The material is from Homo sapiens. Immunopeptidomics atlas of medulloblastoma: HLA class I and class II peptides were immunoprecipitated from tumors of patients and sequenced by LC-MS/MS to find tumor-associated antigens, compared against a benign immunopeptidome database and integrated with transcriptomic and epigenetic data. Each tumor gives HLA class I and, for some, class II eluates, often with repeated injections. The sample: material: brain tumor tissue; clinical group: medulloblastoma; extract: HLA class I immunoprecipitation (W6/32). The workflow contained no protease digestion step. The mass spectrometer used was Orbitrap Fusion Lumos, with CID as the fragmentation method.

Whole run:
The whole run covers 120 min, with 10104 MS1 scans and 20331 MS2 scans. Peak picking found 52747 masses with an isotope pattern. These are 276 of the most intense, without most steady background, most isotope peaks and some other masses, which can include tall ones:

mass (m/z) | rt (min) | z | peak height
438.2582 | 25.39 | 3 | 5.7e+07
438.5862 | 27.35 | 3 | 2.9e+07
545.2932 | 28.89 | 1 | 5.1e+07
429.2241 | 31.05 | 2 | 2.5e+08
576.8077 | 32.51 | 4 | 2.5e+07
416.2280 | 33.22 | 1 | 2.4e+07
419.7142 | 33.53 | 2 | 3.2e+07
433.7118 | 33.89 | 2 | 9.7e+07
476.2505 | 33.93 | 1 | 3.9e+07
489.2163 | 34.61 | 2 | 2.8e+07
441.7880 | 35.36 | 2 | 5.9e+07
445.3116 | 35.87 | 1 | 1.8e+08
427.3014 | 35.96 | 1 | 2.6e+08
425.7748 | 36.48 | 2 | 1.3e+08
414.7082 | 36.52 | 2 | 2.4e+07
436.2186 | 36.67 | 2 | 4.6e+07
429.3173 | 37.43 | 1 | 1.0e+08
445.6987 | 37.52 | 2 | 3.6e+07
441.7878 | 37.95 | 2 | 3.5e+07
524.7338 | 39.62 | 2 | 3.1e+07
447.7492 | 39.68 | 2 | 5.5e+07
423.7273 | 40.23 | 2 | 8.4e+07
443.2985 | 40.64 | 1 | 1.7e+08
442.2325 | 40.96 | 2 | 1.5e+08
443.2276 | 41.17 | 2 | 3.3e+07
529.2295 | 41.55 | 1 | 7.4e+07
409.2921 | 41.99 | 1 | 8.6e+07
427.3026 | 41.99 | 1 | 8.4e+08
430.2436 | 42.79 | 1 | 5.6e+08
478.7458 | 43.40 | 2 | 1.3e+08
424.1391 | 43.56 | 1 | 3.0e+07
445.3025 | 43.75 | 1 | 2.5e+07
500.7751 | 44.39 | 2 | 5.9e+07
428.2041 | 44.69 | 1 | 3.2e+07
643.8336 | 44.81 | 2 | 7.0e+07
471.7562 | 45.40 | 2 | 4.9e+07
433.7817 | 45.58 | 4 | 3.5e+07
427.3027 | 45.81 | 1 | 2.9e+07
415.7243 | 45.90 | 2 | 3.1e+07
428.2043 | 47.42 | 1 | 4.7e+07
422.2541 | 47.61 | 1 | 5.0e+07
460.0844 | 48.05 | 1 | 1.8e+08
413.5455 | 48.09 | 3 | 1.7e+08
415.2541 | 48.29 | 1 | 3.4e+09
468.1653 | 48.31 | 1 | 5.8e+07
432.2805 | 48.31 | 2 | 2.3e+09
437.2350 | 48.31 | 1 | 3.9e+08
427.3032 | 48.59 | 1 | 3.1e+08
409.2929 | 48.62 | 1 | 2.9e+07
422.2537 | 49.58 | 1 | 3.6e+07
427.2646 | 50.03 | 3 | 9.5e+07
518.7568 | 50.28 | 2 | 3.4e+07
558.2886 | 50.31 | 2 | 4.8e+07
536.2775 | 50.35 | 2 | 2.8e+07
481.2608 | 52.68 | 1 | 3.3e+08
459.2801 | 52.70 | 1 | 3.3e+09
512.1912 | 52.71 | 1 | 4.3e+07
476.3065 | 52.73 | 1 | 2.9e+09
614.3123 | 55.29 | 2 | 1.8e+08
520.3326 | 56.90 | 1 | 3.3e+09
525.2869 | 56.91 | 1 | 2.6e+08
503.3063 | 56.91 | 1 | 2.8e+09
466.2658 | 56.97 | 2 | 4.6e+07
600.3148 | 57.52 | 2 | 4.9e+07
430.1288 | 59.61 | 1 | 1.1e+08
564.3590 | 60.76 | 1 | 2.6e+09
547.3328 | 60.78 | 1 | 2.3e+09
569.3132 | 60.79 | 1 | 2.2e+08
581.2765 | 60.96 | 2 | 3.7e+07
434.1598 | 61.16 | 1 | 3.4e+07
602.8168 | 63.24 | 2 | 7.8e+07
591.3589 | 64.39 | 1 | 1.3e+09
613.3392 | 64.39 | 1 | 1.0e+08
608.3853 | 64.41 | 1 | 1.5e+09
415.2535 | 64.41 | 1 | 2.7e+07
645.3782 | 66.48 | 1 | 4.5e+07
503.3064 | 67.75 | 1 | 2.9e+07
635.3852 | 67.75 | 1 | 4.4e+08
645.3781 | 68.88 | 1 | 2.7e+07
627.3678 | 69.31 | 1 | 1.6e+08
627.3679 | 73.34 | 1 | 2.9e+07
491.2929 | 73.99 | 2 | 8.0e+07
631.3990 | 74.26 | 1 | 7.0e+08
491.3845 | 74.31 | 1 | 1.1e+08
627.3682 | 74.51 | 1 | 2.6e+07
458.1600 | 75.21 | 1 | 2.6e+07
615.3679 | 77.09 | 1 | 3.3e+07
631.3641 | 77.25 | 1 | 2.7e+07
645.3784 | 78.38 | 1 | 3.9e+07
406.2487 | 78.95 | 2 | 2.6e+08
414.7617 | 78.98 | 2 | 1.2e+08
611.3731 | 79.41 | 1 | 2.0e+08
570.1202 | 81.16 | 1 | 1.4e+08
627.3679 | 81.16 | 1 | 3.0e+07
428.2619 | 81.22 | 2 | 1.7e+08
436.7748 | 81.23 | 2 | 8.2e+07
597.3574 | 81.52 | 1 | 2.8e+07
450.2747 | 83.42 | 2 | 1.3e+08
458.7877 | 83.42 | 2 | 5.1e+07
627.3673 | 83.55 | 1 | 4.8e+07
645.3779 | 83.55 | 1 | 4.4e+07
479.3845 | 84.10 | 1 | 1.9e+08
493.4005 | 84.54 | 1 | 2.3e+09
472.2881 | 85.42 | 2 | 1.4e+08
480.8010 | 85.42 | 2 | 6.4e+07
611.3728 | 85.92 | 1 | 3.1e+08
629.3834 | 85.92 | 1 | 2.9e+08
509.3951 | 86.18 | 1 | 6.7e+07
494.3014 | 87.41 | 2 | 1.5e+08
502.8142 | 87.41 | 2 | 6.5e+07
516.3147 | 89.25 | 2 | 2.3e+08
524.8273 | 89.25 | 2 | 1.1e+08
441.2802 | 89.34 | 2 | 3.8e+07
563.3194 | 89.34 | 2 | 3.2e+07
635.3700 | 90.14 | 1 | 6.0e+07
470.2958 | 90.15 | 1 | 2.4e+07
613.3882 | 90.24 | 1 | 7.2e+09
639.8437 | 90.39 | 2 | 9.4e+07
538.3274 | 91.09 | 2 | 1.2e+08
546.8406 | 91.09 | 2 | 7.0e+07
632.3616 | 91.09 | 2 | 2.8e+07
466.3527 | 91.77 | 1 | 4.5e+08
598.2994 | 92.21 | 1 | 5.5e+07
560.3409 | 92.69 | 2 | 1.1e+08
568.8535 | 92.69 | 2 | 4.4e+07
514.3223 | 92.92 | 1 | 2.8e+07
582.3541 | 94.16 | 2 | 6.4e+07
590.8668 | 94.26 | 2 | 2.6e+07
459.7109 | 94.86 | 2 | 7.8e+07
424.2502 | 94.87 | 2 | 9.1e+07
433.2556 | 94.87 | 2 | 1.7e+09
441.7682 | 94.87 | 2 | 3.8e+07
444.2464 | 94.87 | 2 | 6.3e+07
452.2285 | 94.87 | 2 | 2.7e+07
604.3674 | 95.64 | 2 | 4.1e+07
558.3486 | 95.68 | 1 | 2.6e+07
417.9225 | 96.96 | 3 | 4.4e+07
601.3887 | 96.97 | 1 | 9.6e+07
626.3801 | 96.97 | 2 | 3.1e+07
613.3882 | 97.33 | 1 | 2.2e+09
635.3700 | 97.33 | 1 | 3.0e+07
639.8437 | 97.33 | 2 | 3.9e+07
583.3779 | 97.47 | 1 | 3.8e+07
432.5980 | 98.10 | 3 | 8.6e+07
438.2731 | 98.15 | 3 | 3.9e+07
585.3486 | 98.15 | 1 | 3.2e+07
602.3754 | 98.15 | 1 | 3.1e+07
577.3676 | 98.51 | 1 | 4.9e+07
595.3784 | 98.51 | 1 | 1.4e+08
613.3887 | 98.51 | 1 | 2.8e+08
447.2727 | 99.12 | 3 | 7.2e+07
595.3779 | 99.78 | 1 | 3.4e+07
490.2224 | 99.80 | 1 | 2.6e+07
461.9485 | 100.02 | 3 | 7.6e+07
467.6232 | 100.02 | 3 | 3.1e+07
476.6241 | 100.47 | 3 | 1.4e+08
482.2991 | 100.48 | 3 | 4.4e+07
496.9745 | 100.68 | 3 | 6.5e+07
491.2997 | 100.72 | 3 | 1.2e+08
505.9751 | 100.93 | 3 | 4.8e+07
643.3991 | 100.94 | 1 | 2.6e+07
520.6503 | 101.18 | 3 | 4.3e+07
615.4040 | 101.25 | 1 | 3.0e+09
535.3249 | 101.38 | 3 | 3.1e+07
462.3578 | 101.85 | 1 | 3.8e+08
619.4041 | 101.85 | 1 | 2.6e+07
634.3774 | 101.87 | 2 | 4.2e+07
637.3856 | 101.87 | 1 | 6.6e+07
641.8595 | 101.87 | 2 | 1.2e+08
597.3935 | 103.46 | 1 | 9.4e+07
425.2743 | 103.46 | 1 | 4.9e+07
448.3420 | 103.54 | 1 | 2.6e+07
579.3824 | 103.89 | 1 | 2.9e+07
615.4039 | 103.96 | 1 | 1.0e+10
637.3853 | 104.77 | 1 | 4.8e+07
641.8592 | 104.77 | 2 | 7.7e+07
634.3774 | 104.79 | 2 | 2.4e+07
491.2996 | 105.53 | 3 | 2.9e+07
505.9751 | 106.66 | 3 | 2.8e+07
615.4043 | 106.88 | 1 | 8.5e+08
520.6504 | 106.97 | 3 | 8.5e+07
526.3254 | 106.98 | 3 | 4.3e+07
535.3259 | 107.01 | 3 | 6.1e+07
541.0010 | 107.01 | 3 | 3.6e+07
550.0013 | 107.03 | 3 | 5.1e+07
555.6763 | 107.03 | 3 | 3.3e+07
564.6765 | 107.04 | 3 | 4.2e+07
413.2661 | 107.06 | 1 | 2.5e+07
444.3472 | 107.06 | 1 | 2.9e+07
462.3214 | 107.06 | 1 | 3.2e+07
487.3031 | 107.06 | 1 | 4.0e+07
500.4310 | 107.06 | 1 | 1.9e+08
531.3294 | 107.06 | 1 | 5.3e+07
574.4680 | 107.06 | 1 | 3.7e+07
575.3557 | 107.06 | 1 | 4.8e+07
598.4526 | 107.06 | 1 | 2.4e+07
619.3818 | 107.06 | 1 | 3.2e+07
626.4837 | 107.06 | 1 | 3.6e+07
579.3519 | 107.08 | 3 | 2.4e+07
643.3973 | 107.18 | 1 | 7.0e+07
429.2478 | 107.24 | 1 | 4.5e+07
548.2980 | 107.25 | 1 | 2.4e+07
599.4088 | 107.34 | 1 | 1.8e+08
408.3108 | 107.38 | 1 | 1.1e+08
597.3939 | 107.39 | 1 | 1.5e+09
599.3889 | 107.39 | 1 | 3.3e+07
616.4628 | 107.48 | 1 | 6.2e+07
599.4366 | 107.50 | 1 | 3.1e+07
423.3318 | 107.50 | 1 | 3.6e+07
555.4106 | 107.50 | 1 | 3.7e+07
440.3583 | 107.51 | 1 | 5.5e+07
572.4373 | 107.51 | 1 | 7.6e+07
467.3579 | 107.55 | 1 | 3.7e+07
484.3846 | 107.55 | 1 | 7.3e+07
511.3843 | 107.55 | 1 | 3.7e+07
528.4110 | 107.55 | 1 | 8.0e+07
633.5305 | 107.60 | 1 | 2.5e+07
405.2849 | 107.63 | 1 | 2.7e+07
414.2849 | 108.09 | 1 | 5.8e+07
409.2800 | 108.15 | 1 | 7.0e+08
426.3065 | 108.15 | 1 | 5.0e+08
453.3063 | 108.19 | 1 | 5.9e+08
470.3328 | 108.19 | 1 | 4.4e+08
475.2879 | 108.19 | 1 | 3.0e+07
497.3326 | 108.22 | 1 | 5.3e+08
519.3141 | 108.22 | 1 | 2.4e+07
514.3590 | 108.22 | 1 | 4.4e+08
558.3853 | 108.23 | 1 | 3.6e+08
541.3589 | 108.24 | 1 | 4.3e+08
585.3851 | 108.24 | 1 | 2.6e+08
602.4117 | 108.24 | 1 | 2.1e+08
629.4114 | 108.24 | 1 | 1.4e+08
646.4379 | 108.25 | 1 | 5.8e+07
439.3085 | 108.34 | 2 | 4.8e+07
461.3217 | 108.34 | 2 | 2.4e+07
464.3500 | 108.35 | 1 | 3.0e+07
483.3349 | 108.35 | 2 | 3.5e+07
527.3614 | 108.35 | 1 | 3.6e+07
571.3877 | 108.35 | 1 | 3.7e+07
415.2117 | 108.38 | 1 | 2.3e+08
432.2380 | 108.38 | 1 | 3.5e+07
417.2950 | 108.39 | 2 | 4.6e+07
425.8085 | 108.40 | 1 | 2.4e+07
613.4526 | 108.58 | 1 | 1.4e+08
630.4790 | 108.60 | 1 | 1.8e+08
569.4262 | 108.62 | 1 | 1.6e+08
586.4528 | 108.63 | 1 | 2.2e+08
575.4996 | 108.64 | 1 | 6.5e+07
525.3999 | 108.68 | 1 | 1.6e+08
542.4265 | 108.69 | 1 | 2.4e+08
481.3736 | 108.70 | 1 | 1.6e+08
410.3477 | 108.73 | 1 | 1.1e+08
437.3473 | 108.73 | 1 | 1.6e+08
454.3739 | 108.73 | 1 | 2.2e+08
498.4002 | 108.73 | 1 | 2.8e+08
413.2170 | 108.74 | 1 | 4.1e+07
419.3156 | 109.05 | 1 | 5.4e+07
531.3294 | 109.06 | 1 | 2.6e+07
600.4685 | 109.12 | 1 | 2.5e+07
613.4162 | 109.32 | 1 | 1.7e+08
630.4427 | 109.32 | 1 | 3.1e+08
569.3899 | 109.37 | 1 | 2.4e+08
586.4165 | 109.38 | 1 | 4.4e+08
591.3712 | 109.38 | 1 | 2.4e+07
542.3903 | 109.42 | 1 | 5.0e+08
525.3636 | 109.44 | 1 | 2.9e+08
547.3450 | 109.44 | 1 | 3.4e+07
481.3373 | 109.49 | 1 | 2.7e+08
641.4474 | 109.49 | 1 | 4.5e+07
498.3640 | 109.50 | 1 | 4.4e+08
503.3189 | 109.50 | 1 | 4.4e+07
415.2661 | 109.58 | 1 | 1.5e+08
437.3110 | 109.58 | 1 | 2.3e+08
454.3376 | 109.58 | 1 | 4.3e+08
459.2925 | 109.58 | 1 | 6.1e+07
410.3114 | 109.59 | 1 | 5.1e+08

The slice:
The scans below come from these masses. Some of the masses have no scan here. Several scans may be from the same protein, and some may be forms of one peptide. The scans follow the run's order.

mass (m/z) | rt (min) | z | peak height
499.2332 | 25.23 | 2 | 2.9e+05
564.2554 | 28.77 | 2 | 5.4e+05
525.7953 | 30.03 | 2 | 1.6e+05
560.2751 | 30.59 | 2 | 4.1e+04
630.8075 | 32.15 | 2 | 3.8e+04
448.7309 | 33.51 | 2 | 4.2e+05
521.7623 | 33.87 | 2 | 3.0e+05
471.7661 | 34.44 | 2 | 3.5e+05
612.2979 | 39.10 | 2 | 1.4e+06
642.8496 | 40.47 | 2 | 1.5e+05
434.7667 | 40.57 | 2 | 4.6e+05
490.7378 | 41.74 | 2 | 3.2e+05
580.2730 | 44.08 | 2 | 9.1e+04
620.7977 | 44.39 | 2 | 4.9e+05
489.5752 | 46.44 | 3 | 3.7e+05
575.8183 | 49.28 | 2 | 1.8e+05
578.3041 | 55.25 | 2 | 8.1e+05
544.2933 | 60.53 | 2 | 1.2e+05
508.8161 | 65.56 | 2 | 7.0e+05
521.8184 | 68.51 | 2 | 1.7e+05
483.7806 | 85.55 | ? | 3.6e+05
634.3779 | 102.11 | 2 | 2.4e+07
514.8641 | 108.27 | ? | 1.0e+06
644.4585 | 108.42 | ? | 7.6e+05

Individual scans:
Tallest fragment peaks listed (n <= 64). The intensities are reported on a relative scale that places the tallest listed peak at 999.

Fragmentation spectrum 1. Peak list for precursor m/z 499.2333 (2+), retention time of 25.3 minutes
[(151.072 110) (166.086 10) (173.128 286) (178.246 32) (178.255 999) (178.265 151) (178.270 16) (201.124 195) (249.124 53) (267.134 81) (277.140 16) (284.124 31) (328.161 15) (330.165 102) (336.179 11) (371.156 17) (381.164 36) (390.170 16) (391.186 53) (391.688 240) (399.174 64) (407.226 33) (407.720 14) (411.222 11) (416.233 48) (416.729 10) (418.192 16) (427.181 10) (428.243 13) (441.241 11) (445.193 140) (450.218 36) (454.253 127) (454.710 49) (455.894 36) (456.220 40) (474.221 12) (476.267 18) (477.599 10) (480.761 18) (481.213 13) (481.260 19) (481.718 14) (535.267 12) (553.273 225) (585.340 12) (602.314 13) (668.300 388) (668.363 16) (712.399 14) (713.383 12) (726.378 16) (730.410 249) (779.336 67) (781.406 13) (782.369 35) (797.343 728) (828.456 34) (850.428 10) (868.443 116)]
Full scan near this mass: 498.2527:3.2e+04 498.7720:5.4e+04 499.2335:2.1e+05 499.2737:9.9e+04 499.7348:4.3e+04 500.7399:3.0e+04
Peptide: SLEDPQTHA
Estimated confidence: 99%
Close rivals: n/a
From: Heat shock protein HSP 90-alpha (HSP90AA1, P07900)
Interpreted peaks: 173.128 is a2 | 201.124 is b2 | 277.140 is y5^2 | 328.161 is y3 | 330.165 is b3 | 390.170 is y7-H2O^2 | 399.174 is y7^2 | 427.181 is b4-H2O | 445.193 is b4 | 454.710 is b8^2 | 456.220 is y4 | 535.267 is y5-H2O | 553.273 is y5 | 668.300 is y6 | 779.336 is y7-H2O | 797.343 is y7
Probable second peptide in the scan: KSSDIAKTF (2+), giving 166.086 is y1 | 267.134 is y2 | 418.192 is b4 | 602.314 is b6 | 730.410 is b7 | 781.406 is y7 | 868.443 is y8

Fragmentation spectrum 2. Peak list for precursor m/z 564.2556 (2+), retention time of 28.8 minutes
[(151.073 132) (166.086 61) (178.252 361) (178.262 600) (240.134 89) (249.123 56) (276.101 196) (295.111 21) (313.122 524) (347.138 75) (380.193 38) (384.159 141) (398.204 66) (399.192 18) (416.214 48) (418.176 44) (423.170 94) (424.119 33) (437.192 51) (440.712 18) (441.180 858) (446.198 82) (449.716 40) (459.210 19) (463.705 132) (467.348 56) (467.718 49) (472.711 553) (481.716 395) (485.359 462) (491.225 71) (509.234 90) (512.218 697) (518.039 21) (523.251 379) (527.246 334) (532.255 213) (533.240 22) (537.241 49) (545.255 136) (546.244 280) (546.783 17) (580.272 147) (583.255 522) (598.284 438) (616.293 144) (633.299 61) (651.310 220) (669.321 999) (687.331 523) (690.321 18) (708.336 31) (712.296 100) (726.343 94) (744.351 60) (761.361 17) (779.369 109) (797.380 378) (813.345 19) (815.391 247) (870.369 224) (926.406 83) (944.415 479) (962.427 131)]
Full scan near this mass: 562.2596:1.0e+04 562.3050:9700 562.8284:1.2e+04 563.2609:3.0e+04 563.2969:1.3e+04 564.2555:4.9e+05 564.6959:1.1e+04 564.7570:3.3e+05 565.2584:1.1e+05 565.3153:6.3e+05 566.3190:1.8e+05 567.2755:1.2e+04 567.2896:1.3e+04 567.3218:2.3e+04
Peptide: EKGTEAAGAM[+15.9949]F
Estimated confidence: 99%
Close rivals: n/a
From: Alpha-1-antitrypsin (SERPINA1, P01009)
Interpreted peaks: 166.086 is y1 | 240.134 is b2-H2O | 249.123 is y2-CH4SO | 276.101 is internal GAM[+15.9949] | 295.111 is y2-H2O | 313.122 is y2 | 347.138 is internal AGAM[+15.9949] | 384.159 is y3 | 398.204 is b4-H2O | 416.214 is b4 | 423.170 is y4-H2O | 441.180 is y4 | 472.711 is b10-H2O^2 | 481.716 is b10^2 | 491.225 is y10-NH3^2 | 512.218 is y5 | 527.246 is b5-H2O | 532.255 is p-CH4SO^2 | 545.255 is b5 | 583.255 is y6 | 598.284 is b6-H2O | 616.293 is b6 | 669.321 is b7-H2O | 687.331 is b7 | 712.296 is y7 | 726.343 is b8-H2O | 744.351 is b8 | 797.380 is b9-H2O | 813.345 is y8 | 815.391 is b9 | 870.369 is y9 | 944.415 is b10-H2O | 962.427 is b10

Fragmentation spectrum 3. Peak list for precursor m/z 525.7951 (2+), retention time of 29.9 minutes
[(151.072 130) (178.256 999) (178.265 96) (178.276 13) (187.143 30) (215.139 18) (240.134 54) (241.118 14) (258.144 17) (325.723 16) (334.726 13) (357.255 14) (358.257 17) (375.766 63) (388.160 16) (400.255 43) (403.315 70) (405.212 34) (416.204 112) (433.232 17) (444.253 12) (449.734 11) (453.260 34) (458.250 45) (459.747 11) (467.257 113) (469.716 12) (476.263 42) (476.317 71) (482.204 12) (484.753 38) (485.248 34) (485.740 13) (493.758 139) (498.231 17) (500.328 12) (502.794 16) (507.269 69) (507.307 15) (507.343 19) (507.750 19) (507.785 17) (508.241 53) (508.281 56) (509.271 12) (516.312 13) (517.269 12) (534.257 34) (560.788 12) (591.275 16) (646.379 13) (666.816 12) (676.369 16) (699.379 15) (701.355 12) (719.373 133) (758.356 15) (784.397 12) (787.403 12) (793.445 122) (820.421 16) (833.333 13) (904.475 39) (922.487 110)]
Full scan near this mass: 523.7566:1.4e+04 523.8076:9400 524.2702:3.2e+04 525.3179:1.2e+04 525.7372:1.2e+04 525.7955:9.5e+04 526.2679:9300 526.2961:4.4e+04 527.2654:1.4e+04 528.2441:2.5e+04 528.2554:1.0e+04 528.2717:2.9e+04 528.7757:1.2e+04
Peptide: KEFEGKTLV
Estimated confidence: 99%
Close rivals: n/a
From: Heat shock protein HSP 90-alpha (HSP90AA1, P07900) (or a close relative)
Interpreted peaks: 240.134 is b2-H2O | 241.118 is b2-NH3 | 258.144 is b2 | 400.255 is internal GKTL | 405.212 is b3 | 458.250 is b8-H2O^2 | 467.257 is b8^2 | 534.257 is b4 | 591.275 is b5 | 646.379 is y6 | 701.355 is b6-H2O | 719.373 is b6 | 793.445 is y7 | 820.421 is b7 | 904.475 is y8-H2O | 922.487 is y8

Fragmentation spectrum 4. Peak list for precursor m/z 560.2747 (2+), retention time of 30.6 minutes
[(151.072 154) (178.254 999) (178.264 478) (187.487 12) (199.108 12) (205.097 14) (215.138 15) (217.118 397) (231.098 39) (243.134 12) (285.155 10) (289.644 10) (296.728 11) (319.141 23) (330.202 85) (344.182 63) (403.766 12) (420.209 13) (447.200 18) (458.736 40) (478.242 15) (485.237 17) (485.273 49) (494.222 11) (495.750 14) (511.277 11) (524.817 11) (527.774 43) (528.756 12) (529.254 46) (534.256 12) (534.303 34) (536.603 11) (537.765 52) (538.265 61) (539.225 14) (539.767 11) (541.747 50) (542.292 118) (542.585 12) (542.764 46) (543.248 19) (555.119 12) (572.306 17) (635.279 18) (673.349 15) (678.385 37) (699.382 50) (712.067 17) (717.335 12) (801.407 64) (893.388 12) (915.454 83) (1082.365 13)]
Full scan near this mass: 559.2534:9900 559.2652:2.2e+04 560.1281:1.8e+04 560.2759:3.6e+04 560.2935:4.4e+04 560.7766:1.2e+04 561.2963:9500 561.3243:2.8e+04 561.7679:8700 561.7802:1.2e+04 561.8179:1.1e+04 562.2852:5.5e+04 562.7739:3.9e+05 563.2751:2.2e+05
Peptide: KINESTQNW
Estimated confidence: 90%
Close rivals: n/a
From: Calponin-1 (CNN1, P51911)
Interpreted peaks: 205.097 is y1 | 319.141 is y2 | 447.200 is y3 | 485.273 is b4 | 572.306 is b5 | 635.279 is y5 | 673.349 is b6 | 801.407 is b7 | 915.454 is b8

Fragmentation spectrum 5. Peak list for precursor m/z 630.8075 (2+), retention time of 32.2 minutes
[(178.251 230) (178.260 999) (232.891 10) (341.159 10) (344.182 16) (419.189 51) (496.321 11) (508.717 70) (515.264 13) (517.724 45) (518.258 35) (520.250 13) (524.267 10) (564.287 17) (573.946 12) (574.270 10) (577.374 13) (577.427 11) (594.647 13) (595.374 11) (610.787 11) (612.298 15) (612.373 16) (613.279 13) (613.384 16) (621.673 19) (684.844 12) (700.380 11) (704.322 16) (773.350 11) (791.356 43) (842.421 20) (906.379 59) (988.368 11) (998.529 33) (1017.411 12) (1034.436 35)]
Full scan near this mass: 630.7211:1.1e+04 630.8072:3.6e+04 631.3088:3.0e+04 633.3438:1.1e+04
Peptide: LLQDSGEVRED
Estimated confidence: 99%
Close rivals: n/a
From: Eukaryotic translation initiation factor 5A-1 (EIF5A, P63241)
Interpreted peaks: 419.189 is y3 | 508.717 is y9-H2O^2 | 517.724 is y9^2 | 518.258 is y4 | 564.287 is b10^2 | 574.270 is y10^2 | 704.322 is y6 | 773.350 is y7-H2O | 791.356 is y7 | 842.421 is b8 | 906.379 is y8 | 998.529 is b9 | 1017.411 is y9-NH3 | 1034.436 is y9

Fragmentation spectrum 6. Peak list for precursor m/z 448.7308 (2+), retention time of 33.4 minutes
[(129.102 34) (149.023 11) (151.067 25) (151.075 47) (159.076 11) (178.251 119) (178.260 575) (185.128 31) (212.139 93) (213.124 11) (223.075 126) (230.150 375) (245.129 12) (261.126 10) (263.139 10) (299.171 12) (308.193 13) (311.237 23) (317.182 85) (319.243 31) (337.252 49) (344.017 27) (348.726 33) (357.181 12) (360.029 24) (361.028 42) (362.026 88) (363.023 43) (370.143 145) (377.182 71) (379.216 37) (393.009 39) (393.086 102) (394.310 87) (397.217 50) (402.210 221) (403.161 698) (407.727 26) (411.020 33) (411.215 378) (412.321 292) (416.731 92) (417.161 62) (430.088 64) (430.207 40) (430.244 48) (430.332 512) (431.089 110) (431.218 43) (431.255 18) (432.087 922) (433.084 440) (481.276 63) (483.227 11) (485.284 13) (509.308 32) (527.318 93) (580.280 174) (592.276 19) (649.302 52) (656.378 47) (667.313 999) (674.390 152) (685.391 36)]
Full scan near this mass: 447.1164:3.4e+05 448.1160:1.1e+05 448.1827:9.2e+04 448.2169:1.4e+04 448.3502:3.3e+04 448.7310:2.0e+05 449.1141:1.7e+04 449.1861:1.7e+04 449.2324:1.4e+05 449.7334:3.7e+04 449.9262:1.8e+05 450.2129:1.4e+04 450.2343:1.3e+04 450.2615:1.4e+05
Peptide: TKSPLFM[+15.9949]G
Estimated confidence: 99%
Close rivals: n/a
From: Alpha-1-antitrypsin (SERPINA1, P01009)
Interpreted peaks: 159.076 is y2-CH4SO | 212.139 is b2-H2O | 213.124 is b2-NH3 | 223.075 is y2 | 230.150 is b2 | 299.171 is b3-H2O | 317.182 is b3 | 370.143 is y3 | 402.210 is b7-H2O^2 | 411.215 is b7^2 | 416.731 is p-CH4SO^2 | 483.227 is y4 | 509.308 is b5-H2O | 527.318 is b5 | 580.280 is y5 | 649.302 is y6-H2O | 656.378 is b6-H2O | 667.313 is y6 | 674.390 is b6

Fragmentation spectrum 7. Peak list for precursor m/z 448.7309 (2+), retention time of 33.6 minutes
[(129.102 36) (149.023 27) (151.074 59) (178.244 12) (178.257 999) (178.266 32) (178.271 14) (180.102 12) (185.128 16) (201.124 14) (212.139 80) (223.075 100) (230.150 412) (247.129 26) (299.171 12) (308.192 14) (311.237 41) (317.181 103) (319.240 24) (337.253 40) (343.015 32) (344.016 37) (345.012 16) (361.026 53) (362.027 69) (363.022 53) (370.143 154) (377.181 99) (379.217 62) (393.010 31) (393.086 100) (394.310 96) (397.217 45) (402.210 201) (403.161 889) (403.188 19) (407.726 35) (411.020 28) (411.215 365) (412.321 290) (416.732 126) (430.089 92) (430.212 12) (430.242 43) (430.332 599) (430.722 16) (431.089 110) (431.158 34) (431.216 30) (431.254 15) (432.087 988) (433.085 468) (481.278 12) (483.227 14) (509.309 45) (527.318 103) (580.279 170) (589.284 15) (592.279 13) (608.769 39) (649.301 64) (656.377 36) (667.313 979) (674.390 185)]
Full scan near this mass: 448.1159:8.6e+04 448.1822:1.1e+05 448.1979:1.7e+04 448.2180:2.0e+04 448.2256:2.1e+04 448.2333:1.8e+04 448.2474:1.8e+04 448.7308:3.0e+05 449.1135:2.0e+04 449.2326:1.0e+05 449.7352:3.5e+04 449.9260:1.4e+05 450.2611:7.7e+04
The same precursor as scan 6 and at about the same time. Shared peaks include scan 6's b5, b6, b7^2, y2, y3, y4, y5 and y6.
Peptide: TKSPLFM[+15.9949]G
Estimated confidence: 99%
Close rivals: n/a
From: Alpha-1-antitrypsin (SERPINA1, P01009)
Interpreted peaks: 212.139 is b2-H2O | 223.075 is y2 | 230.150 is b2 | 299.171 is b3-H2O | 317.181 is b3 | 370.143 is y3 | 402.210 is b7-H2O^2 | 411.215 is b7^2 | 416.732 is p-CH4SO^2 | 483.227 is y4 | 509.309 is b5-H2O | 527.318 is b5 | 580.279 is y5 | 649.301 is y6-H2O | 656.377 is b6-H2O | 667.313 is y6 | 674.390 is b6

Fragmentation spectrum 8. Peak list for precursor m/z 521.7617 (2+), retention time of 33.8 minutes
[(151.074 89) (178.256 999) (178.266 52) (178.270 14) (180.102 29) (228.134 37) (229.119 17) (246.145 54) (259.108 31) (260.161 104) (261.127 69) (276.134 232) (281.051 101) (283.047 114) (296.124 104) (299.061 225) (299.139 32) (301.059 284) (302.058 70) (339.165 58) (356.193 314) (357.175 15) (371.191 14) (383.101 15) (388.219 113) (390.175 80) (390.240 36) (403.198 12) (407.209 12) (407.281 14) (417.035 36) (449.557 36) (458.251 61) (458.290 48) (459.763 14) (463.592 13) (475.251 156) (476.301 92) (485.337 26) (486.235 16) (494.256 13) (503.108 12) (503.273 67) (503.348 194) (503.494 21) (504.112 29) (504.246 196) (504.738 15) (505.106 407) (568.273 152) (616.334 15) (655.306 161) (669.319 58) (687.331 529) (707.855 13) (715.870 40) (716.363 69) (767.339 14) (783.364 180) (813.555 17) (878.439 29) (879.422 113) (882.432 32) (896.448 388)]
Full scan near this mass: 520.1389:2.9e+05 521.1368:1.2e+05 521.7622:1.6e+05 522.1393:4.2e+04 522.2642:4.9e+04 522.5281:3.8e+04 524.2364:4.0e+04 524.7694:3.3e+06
Peptide: LNQPDSQLQ
Estimated confidence: 99%
Close rivals: n/a
From: Alpha-1-antitrypsin (SERPINA1, P01009)
Interpreted peaks: 228.134 is b2 | 260.161 is y2 | 339.165 is b3-NH3 | 356.193 is b3 | 371.191 is y3-NH3 | 388.219 is y3 | 475.251 is y4 | 568.273 is b5 | 655.306 is b6 | 669.319 is y6-H2O | 687.331 is y6 | 783.364 is b7 | 878.439 is b8-H2O | 879.422 is b8-NH3 | 896.448 is b8

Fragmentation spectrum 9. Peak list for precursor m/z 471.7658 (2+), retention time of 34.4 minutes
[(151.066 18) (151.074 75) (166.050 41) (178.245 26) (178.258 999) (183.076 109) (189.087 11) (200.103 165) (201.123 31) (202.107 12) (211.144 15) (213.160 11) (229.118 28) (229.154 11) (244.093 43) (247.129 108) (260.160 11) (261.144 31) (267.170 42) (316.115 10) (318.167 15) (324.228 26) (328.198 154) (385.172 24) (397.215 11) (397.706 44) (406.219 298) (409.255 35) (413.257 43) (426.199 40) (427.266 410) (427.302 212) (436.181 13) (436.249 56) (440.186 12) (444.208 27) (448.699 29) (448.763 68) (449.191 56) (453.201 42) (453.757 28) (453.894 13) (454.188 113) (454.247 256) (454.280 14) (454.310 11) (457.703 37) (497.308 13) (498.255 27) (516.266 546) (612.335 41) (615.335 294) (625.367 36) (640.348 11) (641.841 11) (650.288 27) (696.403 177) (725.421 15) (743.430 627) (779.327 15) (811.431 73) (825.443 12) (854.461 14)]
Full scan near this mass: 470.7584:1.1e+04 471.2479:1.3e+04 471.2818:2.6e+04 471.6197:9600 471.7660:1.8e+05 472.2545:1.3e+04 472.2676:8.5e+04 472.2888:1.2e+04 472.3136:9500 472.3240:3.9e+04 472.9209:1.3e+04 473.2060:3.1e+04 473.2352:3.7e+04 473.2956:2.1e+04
Peptide: AQKVPTADL
Estimated confidence: 99%
Close rivals: n/a
From: Vitamin D-binding protein (GC, P02774)
Interpreted peaks: 183.076 is b2-NH3 | 200.103 is b2 | 229.118 is y2-H2O | 247.129 is y2 | 318.167 is y3 | 328.198 is b3 | 385.172 is internal PTAD | 397.215 is b8-H2O^2 | 397.706 is b8-NH3^2 | 406.219 is b8^2 | 409.255 is b4-H2O | 427.266 is b4 | 436.249 is y8^2 | 498.255 is y5-H2O | 516.266 is y5 | 615.335 is y6 | 625.367 is b6 | 696.403 is b7 | 725.421 is y7-H2O | 743.430 is y7 | 811.431 is b8 | 854.461 is y8-NH3

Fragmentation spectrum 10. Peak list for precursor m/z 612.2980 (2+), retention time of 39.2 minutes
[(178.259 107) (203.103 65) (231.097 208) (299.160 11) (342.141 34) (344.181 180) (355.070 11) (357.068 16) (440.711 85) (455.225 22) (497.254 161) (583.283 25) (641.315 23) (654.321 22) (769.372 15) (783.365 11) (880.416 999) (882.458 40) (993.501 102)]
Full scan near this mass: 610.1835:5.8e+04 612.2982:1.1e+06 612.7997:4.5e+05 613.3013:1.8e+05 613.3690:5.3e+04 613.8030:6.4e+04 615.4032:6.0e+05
Peptide: TEIPEAQIHEG
Estimated confidence: 99%
Close rivals: n/a
From: Alpha-1-antitrypsin (SERPINA1, P01009)
Interpreted peaks: 203.103 is a2 | 231.097 is b2 | 342.141 is y3 | 344.181 is b3 | 440.711 is y8^2 | 455.225 is y4 | 497.254 is y9^2 | 583.283 is y5 | 641.315 is b6 | 654.321 is y6 | 769.372 is b7 | 783.365 is y7 | 880.416 is y8 | 882.458 is b8 | 993.501 is y9

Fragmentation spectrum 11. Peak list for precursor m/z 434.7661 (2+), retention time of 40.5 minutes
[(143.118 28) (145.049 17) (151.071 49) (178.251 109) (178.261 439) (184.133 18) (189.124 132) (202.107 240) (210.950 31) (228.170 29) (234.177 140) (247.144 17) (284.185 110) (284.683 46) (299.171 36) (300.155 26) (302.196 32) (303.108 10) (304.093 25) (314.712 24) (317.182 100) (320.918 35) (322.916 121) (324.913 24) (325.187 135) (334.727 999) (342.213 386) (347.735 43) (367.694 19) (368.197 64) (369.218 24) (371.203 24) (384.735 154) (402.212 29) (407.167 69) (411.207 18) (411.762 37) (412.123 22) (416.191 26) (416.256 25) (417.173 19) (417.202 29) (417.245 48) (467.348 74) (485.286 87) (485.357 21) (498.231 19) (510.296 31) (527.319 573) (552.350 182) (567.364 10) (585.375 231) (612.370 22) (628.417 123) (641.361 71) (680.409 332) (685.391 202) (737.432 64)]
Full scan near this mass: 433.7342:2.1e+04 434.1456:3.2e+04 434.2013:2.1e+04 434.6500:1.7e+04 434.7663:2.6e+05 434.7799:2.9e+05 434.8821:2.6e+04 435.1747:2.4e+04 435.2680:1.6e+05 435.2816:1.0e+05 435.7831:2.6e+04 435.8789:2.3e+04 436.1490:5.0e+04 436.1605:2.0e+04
Peptide: KVNPIQGL
Estimated confidence: 99%
Close rivals: n/a
From: Cytochrome c oxidase subunit 4 isoform 1, mitochondrial (COX4I1, P13073)
Interpreted peaks: 189.124 is y2 | 228.170 is b2 | 299.171 is y3-H2O | 300.155 is y3-NH3 | 317.182 is y3 | 325.187 is b3-NH3 | 342.213 is b3 | 369.218 is b7^2 | 510.296 is y5-NH3 | 527.319 is y5 | 552.350 is b5 | 641.361 is y6 | 680.409 is b6 | 737.432 is b7

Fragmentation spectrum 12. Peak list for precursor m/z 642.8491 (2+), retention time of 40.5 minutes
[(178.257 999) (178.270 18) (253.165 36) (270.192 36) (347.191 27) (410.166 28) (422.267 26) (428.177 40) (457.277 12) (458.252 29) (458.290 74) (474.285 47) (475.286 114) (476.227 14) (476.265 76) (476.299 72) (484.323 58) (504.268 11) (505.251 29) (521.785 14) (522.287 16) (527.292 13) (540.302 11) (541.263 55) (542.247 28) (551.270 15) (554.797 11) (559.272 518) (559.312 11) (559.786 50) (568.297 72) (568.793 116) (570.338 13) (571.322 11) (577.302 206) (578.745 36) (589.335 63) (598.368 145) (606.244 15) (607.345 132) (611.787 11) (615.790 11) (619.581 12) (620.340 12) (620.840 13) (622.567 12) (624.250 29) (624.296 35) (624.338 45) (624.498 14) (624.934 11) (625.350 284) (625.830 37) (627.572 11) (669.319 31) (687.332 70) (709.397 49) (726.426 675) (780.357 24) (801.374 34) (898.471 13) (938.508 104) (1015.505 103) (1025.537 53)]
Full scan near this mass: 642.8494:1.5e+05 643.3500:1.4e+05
Peptide: LRTLNQPDSQL
Estimated confidence: 99%
Close rivals: n/a
From: Alpha-1-antitrypsin (SERPINA1, P01009)
Interpreted peaks: 253.165 is b2-NH3 | 270.192 is b2 | 347.191 is y3 | 428.177 is internal QPDS | 484.323 is b4 | 504.268 is b9-H2O^2 | 541.263 is y5-H2O | 542.247 is y5-NH3 | 559.272 is y5 | 568.297 is b10-H2O^2 | 568.793 is b10-NH3^2 | 577.302 is b10^2 | 598.368 is b5 | 669.319 is y6-H2O | 687.332 is y6 | 709.397 is b6-NH3 | 726.426 is b6 | 801.374 is y7 | 938.508 is b8 | 1015.505 is y9 | 1025.537 is b9

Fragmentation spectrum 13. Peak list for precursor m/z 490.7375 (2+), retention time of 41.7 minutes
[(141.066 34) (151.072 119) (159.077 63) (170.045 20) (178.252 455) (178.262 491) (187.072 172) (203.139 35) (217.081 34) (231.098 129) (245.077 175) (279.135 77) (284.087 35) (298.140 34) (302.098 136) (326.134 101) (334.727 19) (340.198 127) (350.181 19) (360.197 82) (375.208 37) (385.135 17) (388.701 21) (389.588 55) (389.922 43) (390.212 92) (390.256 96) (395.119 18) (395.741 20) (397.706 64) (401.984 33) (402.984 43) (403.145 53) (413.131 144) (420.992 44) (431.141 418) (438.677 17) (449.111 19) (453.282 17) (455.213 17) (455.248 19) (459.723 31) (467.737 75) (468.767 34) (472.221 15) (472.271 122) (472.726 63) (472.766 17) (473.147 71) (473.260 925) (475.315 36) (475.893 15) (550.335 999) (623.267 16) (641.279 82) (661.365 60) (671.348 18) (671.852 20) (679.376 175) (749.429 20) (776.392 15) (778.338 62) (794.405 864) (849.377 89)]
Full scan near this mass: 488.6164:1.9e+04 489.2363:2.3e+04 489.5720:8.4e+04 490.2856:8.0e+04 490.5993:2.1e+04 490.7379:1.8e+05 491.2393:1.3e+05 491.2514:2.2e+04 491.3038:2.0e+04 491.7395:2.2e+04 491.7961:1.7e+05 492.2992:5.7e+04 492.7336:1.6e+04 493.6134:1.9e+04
Peptide: GEDEPLHAL
Estimated confidence: 99%
Close rivals: n/a
From: Splicing factor 1 (SF1, Q15637)
Interpreted peaks: 159.077 is a2 | 187.072 is b2 | 203.139 is y2 | 217.081 is internal ED-CO | 245.077 is internal ED | 284.087 is b3-H2O | 302.098 is b3 | 340.198 is y3 | 388.701 is y7-H2O^2 | 397.706 is y7^2 | 403.145 is a4 | 413.131 is b4-H2O | 431.141 is b4 | 453.282 is y4 | 455.213 is internal DEPL | 550.335 is y5 | 623.267 is b6-H2O | 641.279 is b6 | 661.365 is y6-H2O | 679.376 is y6 | 776.392 is y7-H2O | 778.338 is b7 | 794.405 is y7 | 849.377 is b8

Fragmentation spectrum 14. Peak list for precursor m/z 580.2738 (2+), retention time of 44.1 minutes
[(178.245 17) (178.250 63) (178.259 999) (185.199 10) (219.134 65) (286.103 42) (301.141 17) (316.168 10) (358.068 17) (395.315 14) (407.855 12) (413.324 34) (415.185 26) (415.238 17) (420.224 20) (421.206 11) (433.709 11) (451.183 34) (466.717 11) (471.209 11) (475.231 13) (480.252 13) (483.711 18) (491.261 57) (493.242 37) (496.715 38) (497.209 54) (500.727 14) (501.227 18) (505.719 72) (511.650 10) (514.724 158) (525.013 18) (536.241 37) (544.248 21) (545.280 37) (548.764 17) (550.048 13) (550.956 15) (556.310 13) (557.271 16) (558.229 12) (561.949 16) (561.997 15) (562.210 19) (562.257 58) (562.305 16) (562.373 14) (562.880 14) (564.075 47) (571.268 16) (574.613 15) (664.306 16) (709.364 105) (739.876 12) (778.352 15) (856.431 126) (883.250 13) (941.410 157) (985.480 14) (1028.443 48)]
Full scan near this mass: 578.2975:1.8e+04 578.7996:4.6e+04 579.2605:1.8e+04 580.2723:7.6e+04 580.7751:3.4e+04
Peptide: SSEFGRNYSL
Estimated confidence: 99%
Close rivals: n/a
From: E3 SUMO-protein ligase PIAS3 (PIAS3, Q9Y6X2)
Interpreted peaks: 219.134 is y2 | 286.103 is b3-H2O | 451.183 is b4 | 471.209 is b8^2 | 493.242 is y8^2 | 505.719 is b9-H2O^2 | 514.724 is b9^2 | 571.268 is p-H2O^2 | 664.306 is b6 | 709.364 is y6 | 778.352 is b7 | 856.431 is y7 | 941.410 is b8 | 985.480 is y8 | 1028.443 is b9

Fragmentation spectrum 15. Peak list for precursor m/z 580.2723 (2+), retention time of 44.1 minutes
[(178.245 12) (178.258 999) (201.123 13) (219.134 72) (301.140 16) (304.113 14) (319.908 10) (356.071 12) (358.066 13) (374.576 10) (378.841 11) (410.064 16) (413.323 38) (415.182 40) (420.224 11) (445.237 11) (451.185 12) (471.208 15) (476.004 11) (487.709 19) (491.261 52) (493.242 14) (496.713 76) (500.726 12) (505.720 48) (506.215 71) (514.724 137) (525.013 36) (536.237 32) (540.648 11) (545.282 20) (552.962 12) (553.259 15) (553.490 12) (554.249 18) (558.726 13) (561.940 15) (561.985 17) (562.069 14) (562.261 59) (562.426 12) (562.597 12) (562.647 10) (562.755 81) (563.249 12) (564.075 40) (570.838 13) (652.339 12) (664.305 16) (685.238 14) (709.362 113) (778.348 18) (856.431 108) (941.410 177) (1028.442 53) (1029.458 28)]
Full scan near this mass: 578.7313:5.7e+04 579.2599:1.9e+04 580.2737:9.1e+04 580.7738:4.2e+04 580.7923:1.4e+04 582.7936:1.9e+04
Same precursor as scan 14 and at about the same time. Shared peaks include that scan's b8, b8^2, b9, b9^2, y2, y6, y7 and y8^2.
Peptide: SSEFGRNYSL
Estimated confidence: 99%
Close rivals: n/a
From: E3 SUMO-protein ligase PIAS3 (PIAS3, Q9Y6X2)
Interpreted peaks: 201.123 is y2-H2O | 219.134 is y2 | 304.113 is b3 | 451.185 is b4 | 471.208 is b8^2 | 493.242 is y8^2 | 505.720 is b9-H2O^2 | 506.215 is b9-NH3^2 | 514.724 is b9^2 | 652.339 is y5 | 664.305 is b6 | 709.362 is y6 | 778.348 is b7 | 856.431 is y7 | 941.410 is b8 | 1028.442 is b9

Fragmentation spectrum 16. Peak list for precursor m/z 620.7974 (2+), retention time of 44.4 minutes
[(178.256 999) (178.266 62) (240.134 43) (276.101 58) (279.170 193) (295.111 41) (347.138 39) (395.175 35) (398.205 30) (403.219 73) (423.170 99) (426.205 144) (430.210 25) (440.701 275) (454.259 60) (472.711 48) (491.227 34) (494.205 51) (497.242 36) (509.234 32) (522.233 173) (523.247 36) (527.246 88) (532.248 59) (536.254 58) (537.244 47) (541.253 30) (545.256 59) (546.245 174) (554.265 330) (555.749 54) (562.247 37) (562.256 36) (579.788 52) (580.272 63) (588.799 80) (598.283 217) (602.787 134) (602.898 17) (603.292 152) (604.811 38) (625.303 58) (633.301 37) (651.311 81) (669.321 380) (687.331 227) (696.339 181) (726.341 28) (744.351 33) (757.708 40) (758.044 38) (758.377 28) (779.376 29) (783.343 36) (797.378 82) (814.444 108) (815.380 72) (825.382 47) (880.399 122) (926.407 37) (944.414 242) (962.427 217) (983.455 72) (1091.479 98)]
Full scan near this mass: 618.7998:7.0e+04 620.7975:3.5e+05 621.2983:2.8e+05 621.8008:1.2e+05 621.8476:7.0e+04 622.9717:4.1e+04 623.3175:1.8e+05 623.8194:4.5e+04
Compared with scan 2, this peptide measures about 113.08 Da heavier. Recurring here: that scan's b5, b7, b8, b9 and b10. Moved by the same mass: scan 2's y1 to 279.170 (y2 here), y2 to 426.205 (y3 here), y3 to 497.242 (y4 here), y4 to 554.265 (y5 here), y5 to 625.303 (y6 here).
Peptide: EKGTEAAGAM[+15.9949]FL
Estimated confidence: 99%
Close rivals: n/a
From: Alpha-1-antitrypsin (SERPINA1, P01009)
Interpreted peaks: 240.134 is b2-H2O | 276.101 is internal GAM[+15.9949] | 279.170 is y2 | 295.111 is internal M[+15.9949]F | 347.138 is internal AGAM[+15.9949] | 398.205 is b4-H2O | 423.170 is internal GAM[+15.9949]F | 426.205 is y3 | 472.711 is b10-H2O^2 | 497.242 is y4 | 527.246 is b5-H2O | 545.256 is b5 | 546.245 is b11-H2O^2 | 554.265 is y5 | 588.799 is p-CH4SO^2 | 598.283 is b6-H2O | 625.303 is y6 | 669.321 is b7-H2O | 687.331 is b7 | 696.339 is y7 | 726.341 is b8-H2O | 744.351 is b8 | 797.378 is b9-H2O | 815.380 is b9 | 825.382 is y8 | 944.414 is b10-H2O | 962.427 is b10 | 983.455 is y10 | 1091.479 is b11-H2O

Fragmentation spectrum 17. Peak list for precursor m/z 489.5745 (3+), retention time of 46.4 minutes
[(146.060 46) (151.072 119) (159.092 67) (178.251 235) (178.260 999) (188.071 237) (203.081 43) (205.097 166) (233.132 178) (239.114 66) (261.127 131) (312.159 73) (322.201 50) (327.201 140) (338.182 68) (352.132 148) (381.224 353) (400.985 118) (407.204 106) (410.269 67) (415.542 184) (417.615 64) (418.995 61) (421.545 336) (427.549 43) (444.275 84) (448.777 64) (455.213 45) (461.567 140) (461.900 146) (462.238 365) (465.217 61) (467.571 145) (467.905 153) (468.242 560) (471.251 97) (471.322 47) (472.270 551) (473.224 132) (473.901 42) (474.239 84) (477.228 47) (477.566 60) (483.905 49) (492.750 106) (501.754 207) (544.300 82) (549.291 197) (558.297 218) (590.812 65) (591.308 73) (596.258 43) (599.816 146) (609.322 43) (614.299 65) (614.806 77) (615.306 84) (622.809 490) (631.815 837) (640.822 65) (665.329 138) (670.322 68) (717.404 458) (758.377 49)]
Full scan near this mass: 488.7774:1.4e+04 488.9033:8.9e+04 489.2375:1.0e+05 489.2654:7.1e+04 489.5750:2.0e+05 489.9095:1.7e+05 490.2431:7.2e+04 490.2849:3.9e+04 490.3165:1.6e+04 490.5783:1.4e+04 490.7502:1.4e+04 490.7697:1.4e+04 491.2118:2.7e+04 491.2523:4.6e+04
Peptide: HTWNGIRHLM[+15.9949]W
Estimated confidence: 99%
Close rivals: n/a
From: Succinate dehydrogenase cytochrome b560 subunit, mitochondrial (SDHC, Q99643)
Interpreted peaks: 159.092 is imm. W | 205.097 is y1 | 239.114 is b2 | 352.132 is y2 | 465.217 is y3 | 468.242 is p-CH4SO^3 | 483.905 is p-NH3^3 | 492.750 is b8-H2O^2 | 501.754 is b8^2 | 549.291 is b9-H2O^2 | 558.297 is b9^2 | 596.258 is b5 | 614.806 is y9^2 | 615.306 is y9^2+i | 622.809 is b10-H2O^2 | 631.815 is b10^2 | 665.329 is y10^2 | 758.377 is y5

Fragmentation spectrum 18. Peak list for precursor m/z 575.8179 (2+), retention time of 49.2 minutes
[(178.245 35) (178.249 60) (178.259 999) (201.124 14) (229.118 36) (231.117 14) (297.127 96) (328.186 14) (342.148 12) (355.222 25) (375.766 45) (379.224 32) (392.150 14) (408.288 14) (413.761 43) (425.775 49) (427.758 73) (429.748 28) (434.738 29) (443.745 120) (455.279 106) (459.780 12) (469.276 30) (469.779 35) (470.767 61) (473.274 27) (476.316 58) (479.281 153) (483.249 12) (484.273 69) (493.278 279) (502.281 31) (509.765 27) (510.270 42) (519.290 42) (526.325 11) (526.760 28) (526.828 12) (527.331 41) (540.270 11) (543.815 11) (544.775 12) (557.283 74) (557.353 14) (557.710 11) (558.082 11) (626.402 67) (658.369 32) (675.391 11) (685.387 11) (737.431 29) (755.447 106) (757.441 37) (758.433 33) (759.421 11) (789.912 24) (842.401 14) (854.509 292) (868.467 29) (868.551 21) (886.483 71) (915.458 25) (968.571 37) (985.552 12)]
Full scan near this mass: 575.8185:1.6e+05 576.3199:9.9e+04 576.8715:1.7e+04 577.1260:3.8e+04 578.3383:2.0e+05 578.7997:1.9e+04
Peptide: REKIVEVMF
Estimated confidence: 99%
Close rivals: n/a
From: Actin-related protein 2 (ACTR2, P61160)
Interpreted peaks: 297.127 is y2 | 328.186 is internal VEV | 427.758 is b7^2 | 484.273 is b8-H2O^2 | 493.278 is b8^2 | 527.331 is b4 | 626.402 is b5 | 737.431 is b6-H2O | 755.447 is b6 | 854.509 is b7 | 985.552 is b8

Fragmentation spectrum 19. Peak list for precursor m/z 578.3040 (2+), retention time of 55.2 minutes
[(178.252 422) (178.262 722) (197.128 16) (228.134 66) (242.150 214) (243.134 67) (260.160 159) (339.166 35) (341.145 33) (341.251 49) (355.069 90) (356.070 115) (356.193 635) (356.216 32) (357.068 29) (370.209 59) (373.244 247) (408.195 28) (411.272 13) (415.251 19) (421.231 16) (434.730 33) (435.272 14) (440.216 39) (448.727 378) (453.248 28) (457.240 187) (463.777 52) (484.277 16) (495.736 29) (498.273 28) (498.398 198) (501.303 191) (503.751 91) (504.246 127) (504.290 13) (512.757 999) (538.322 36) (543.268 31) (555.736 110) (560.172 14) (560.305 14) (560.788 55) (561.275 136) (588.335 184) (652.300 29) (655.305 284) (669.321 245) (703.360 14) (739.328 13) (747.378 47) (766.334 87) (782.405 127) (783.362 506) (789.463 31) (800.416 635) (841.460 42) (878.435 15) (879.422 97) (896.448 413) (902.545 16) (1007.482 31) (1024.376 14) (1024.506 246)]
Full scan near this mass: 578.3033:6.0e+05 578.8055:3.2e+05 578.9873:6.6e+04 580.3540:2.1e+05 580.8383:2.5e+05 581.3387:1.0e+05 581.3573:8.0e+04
Compared with scan 8, the neutral mass is about 113.08 Da heavier. Shared peaks include that scan's b2, b3, b6, b7 and b8. Moved by the same mass: that scan's y2 to 373.244 (y3 here), y3 to 501.303 (y4 here), y4 to 588.335 (y5 here), y6 to 800.416 (y7 here).
Peptide: LNQPDSQLQL
Estimated confidence: 99%
Close rivals: n/a
From: Alpha-1-antitrypsin (SERPINA1, P01009)
Interpreted peaks: 228.134 is b2 | 242.150 is y2-H2O | 243.134 is y2-NH3 | 260.160 is y2 | 339.166 is b3-NH3 | 341.145 is internal QPD | 356.193 is b3 | 356.216 is y3-NH3 | 370.209 is internal QLQ | 373.244 is y3 | 453.248 is b4 | 457.240 is internal SQLQ | 484.277 is y4-NH3 | 501.303 is y4 | 588.335 is y5 | 655.305 is b6 | 669.321 is internal PDSQLQ | 703.360 is y6 | 766.334 is b7-NH3 | 782.405 is y7-H2O | 783.362 is b7 | 800.416 is y7 | 878.435 is b8-H2O | 879.422 is b8-NH3 | 896.448 is b8 | 1007.482 is b9-NH3 | 1024.506 is b9

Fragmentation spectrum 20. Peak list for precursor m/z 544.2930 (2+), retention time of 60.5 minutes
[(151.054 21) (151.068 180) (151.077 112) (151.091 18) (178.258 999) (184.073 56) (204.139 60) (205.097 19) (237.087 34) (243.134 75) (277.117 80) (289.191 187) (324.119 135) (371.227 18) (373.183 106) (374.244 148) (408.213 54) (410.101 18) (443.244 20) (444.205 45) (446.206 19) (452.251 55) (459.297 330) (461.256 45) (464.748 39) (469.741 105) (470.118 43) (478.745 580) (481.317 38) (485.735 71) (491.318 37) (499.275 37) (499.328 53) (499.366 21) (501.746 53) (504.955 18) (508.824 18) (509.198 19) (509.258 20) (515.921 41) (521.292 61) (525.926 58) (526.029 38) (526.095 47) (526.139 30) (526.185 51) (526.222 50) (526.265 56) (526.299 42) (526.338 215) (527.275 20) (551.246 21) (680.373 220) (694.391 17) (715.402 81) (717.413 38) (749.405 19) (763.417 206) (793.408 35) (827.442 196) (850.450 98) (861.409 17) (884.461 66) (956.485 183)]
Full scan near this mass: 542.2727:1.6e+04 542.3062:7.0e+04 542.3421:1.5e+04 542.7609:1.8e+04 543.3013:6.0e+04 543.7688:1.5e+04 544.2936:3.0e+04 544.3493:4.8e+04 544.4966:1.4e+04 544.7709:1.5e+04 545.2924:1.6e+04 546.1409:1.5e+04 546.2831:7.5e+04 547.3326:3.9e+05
Peptide: SERPPIFEI
Estimated confidence: 99%
Close rivals: n/a
From: Prolow-density lipoprotein receptor-related protein 1 (LRP1, Q07954)
Interpreted peaks: 243.134 is y2-H2O | 373.183 is b3 | 408.213 is y3 | 469.741 is b8-H2O^2 | 478.745 is b8^2 | 521.292 is y4 | 680.373 is b6 | 715.402 is y6 | 827.442 is b7 | 956.485 is b8

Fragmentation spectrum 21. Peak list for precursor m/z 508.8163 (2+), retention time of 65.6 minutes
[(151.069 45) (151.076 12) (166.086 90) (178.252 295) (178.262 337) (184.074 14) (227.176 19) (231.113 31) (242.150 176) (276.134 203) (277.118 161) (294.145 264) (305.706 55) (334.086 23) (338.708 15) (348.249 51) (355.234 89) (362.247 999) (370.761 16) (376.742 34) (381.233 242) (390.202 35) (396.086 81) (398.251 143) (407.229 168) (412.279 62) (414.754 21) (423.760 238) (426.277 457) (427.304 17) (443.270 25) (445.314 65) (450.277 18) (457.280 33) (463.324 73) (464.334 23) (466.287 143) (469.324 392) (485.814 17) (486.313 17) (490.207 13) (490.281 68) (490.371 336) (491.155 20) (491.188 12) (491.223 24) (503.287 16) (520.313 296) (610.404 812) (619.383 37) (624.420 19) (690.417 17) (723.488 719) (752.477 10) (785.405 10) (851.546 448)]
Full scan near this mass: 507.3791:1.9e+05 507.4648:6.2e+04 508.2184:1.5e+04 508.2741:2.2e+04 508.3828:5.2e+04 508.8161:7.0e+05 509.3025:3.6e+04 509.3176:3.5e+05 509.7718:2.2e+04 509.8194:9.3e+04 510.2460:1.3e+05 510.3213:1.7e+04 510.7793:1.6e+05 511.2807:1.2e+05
Peptide: RVAAVLLQF
Estimated confidence: 99%
Close rivals: n/a
From: THO complex subunit 2 (THOC2, Q8NI27)
Interpreted peaks: 166.086 is y1 | 227.176 is internal LL | 242.150 is internal LQ | 276.134 is y2-H2O | 277.118 is y2-NH3 | 294.145 is y2 | 305.706 is b6^2 | 355.234 is internal LLQ | 362.247 is b7^2 | 390.202 is y3-NH3 | 398.251 is b4 | 407.229 is y3 | 426.277 is b8^2 | 503.287 is y4-NH3 | 520.313 is y4 | 610.404 is b6 | 619.383 is y5 | 690.417 is y6 | 723.488 is b7 | 851.546 is b8

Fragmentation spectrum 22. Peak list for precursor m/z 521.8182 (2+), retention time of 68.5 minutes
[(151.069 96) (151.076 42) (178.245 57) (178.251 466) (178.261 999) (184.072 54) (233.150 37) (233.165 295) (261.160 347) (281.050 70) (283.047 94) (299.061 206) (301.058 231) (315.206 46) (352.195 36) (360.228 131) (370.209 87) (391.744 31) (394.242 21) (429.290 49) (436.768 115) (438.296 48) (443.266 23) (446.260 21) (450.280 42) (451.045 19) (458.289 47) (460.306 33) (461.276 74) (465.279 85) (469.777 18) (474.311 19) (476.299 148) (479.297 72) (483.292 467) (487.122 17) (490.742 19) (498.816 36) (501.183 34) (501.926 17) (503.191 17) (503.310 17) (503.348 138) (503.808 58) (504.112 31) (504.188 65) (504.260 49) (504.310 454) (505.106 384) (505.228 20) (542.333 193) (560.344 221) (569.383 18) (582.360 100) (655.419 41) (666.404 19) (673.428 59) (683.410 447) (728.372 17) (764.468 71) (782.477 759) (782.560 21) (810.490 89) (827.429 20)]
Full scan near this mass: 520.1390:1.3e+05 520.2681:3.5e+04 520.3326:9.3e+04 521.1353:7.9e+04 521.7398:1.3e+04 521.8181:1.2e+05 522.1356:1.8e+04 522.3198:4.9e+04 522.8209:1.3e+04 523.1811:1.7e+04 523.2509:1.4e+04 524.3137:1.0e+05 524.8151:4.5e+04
Peptide: FLVTVIHTL
Estimated confidence: 99%
Close rivals: n/a
From: Plexin-C1 (PLXNC1, O60486)
Interpreted peaks: 233.150 is y2 | 233.165 is a2 | 261.160 is b2 | 352.195 is y3-H2O | 360.228 is b3 | 370.209 is y3 | 391.744 is y7^2 | 443.266 is b4-H2O | 461.276 is b4 | 465.279 is y4-H2O | 483.292 is y4 | 542.333 is b5-H2O | 560.344 is b5 | 582.360 is y5 | 655.419 is b6-H2O | 673.428 is b6 | 683.410 is y6 | 764.468 is y7-H2O | 782.477 is y7 | 810.490 is b7

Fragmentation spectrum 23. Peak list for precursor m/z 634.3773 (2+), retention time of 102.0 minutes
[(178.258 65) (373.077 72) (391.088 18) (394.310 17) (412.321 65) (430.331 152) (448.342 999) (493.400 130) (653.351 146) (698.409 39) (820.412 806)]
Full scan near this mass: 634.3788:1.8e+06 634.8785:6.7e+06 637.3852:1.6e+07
Peptide: unassigned

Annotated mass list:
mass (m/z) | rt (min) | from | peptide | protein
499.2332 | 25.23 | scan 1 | SLEDPQTHA | HSP90AA1
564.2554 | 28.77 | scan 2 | EKGTEAAGAM[+15.9949]F | SERPINA1
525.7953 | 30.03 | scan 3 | KEFEGKTLV | HSP90AA1 (or a close relative)
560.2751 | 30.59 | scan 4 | KINESTQNW | CNN1
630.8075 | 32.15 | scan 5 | LLQDSGEVRED | EIF5A
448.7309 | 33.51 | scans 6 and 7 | TKSPLFM[+15.9949]G | SERPINA1
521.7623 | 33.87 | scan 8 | LNQPDSQLQ | SERPINA1
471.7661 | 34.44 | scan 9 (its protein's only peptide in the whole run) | AQKVPTADL | GC (rests on one peptide)
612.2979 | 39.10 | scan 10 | TEIPEAQIHEG | SERPINA1
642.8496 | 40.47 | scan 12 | LRTLNQPDSQL | SERPINA1
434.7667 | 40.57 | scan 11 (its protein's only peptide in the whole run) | KVNPIQGL | COX4I1 (rests on one peptide)
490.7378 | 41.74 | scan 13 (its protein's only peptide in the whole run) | GEDEPLHAL | SF1 (rests on one peptide)
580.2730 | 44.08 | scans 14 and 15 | SSEFGRNYSL | PIAS3
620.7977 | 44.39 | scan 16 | EKGTEAAGAM[+15.9949]FL | SERPINA1
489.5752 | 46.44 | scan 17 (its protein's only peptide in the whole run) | HTWNGIRHLM[+15.9949]W | SDHC (rests on one peptide)
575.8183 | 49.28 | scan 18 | REKIVEVMF | ACTR2
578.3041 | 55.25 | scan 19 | LNQPDSQLQL | SERPINA1
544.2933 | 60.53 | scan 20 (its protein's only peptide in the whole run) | SERPPIFEI | LRP1 (rests on one peptide)
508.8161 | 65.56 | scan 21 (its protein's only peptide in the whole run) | RVAAVLLQF | THOC2 (rests on one peptide)
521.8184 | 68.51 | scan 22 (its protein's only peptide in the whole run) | FLVTVIHTL | PLXNC1 (rests on one peptide)
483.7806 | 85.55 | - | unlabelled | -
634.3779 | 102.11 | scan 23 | unlabelled | -
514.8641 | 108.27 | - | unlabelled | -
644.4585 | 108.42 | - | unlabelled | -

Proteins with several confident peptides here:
- Scans 1 and 3: 2 peptides of Heat shock protein HSP 90-alpha (HSP90AA1, P07900). These scans cover residues 534-542 and 677-685 of its 732 residues. 1 of the peptides could also come from a close relative.
- Scans 2, 6, 7, 8, 10, 12, 16 and 19: 7 peptides of Alpha-1-antitrypsin (SERPINA1, P01009). These scans cover residues 109-119, 124-136, 366-377 and 403-410 of its 418 residues.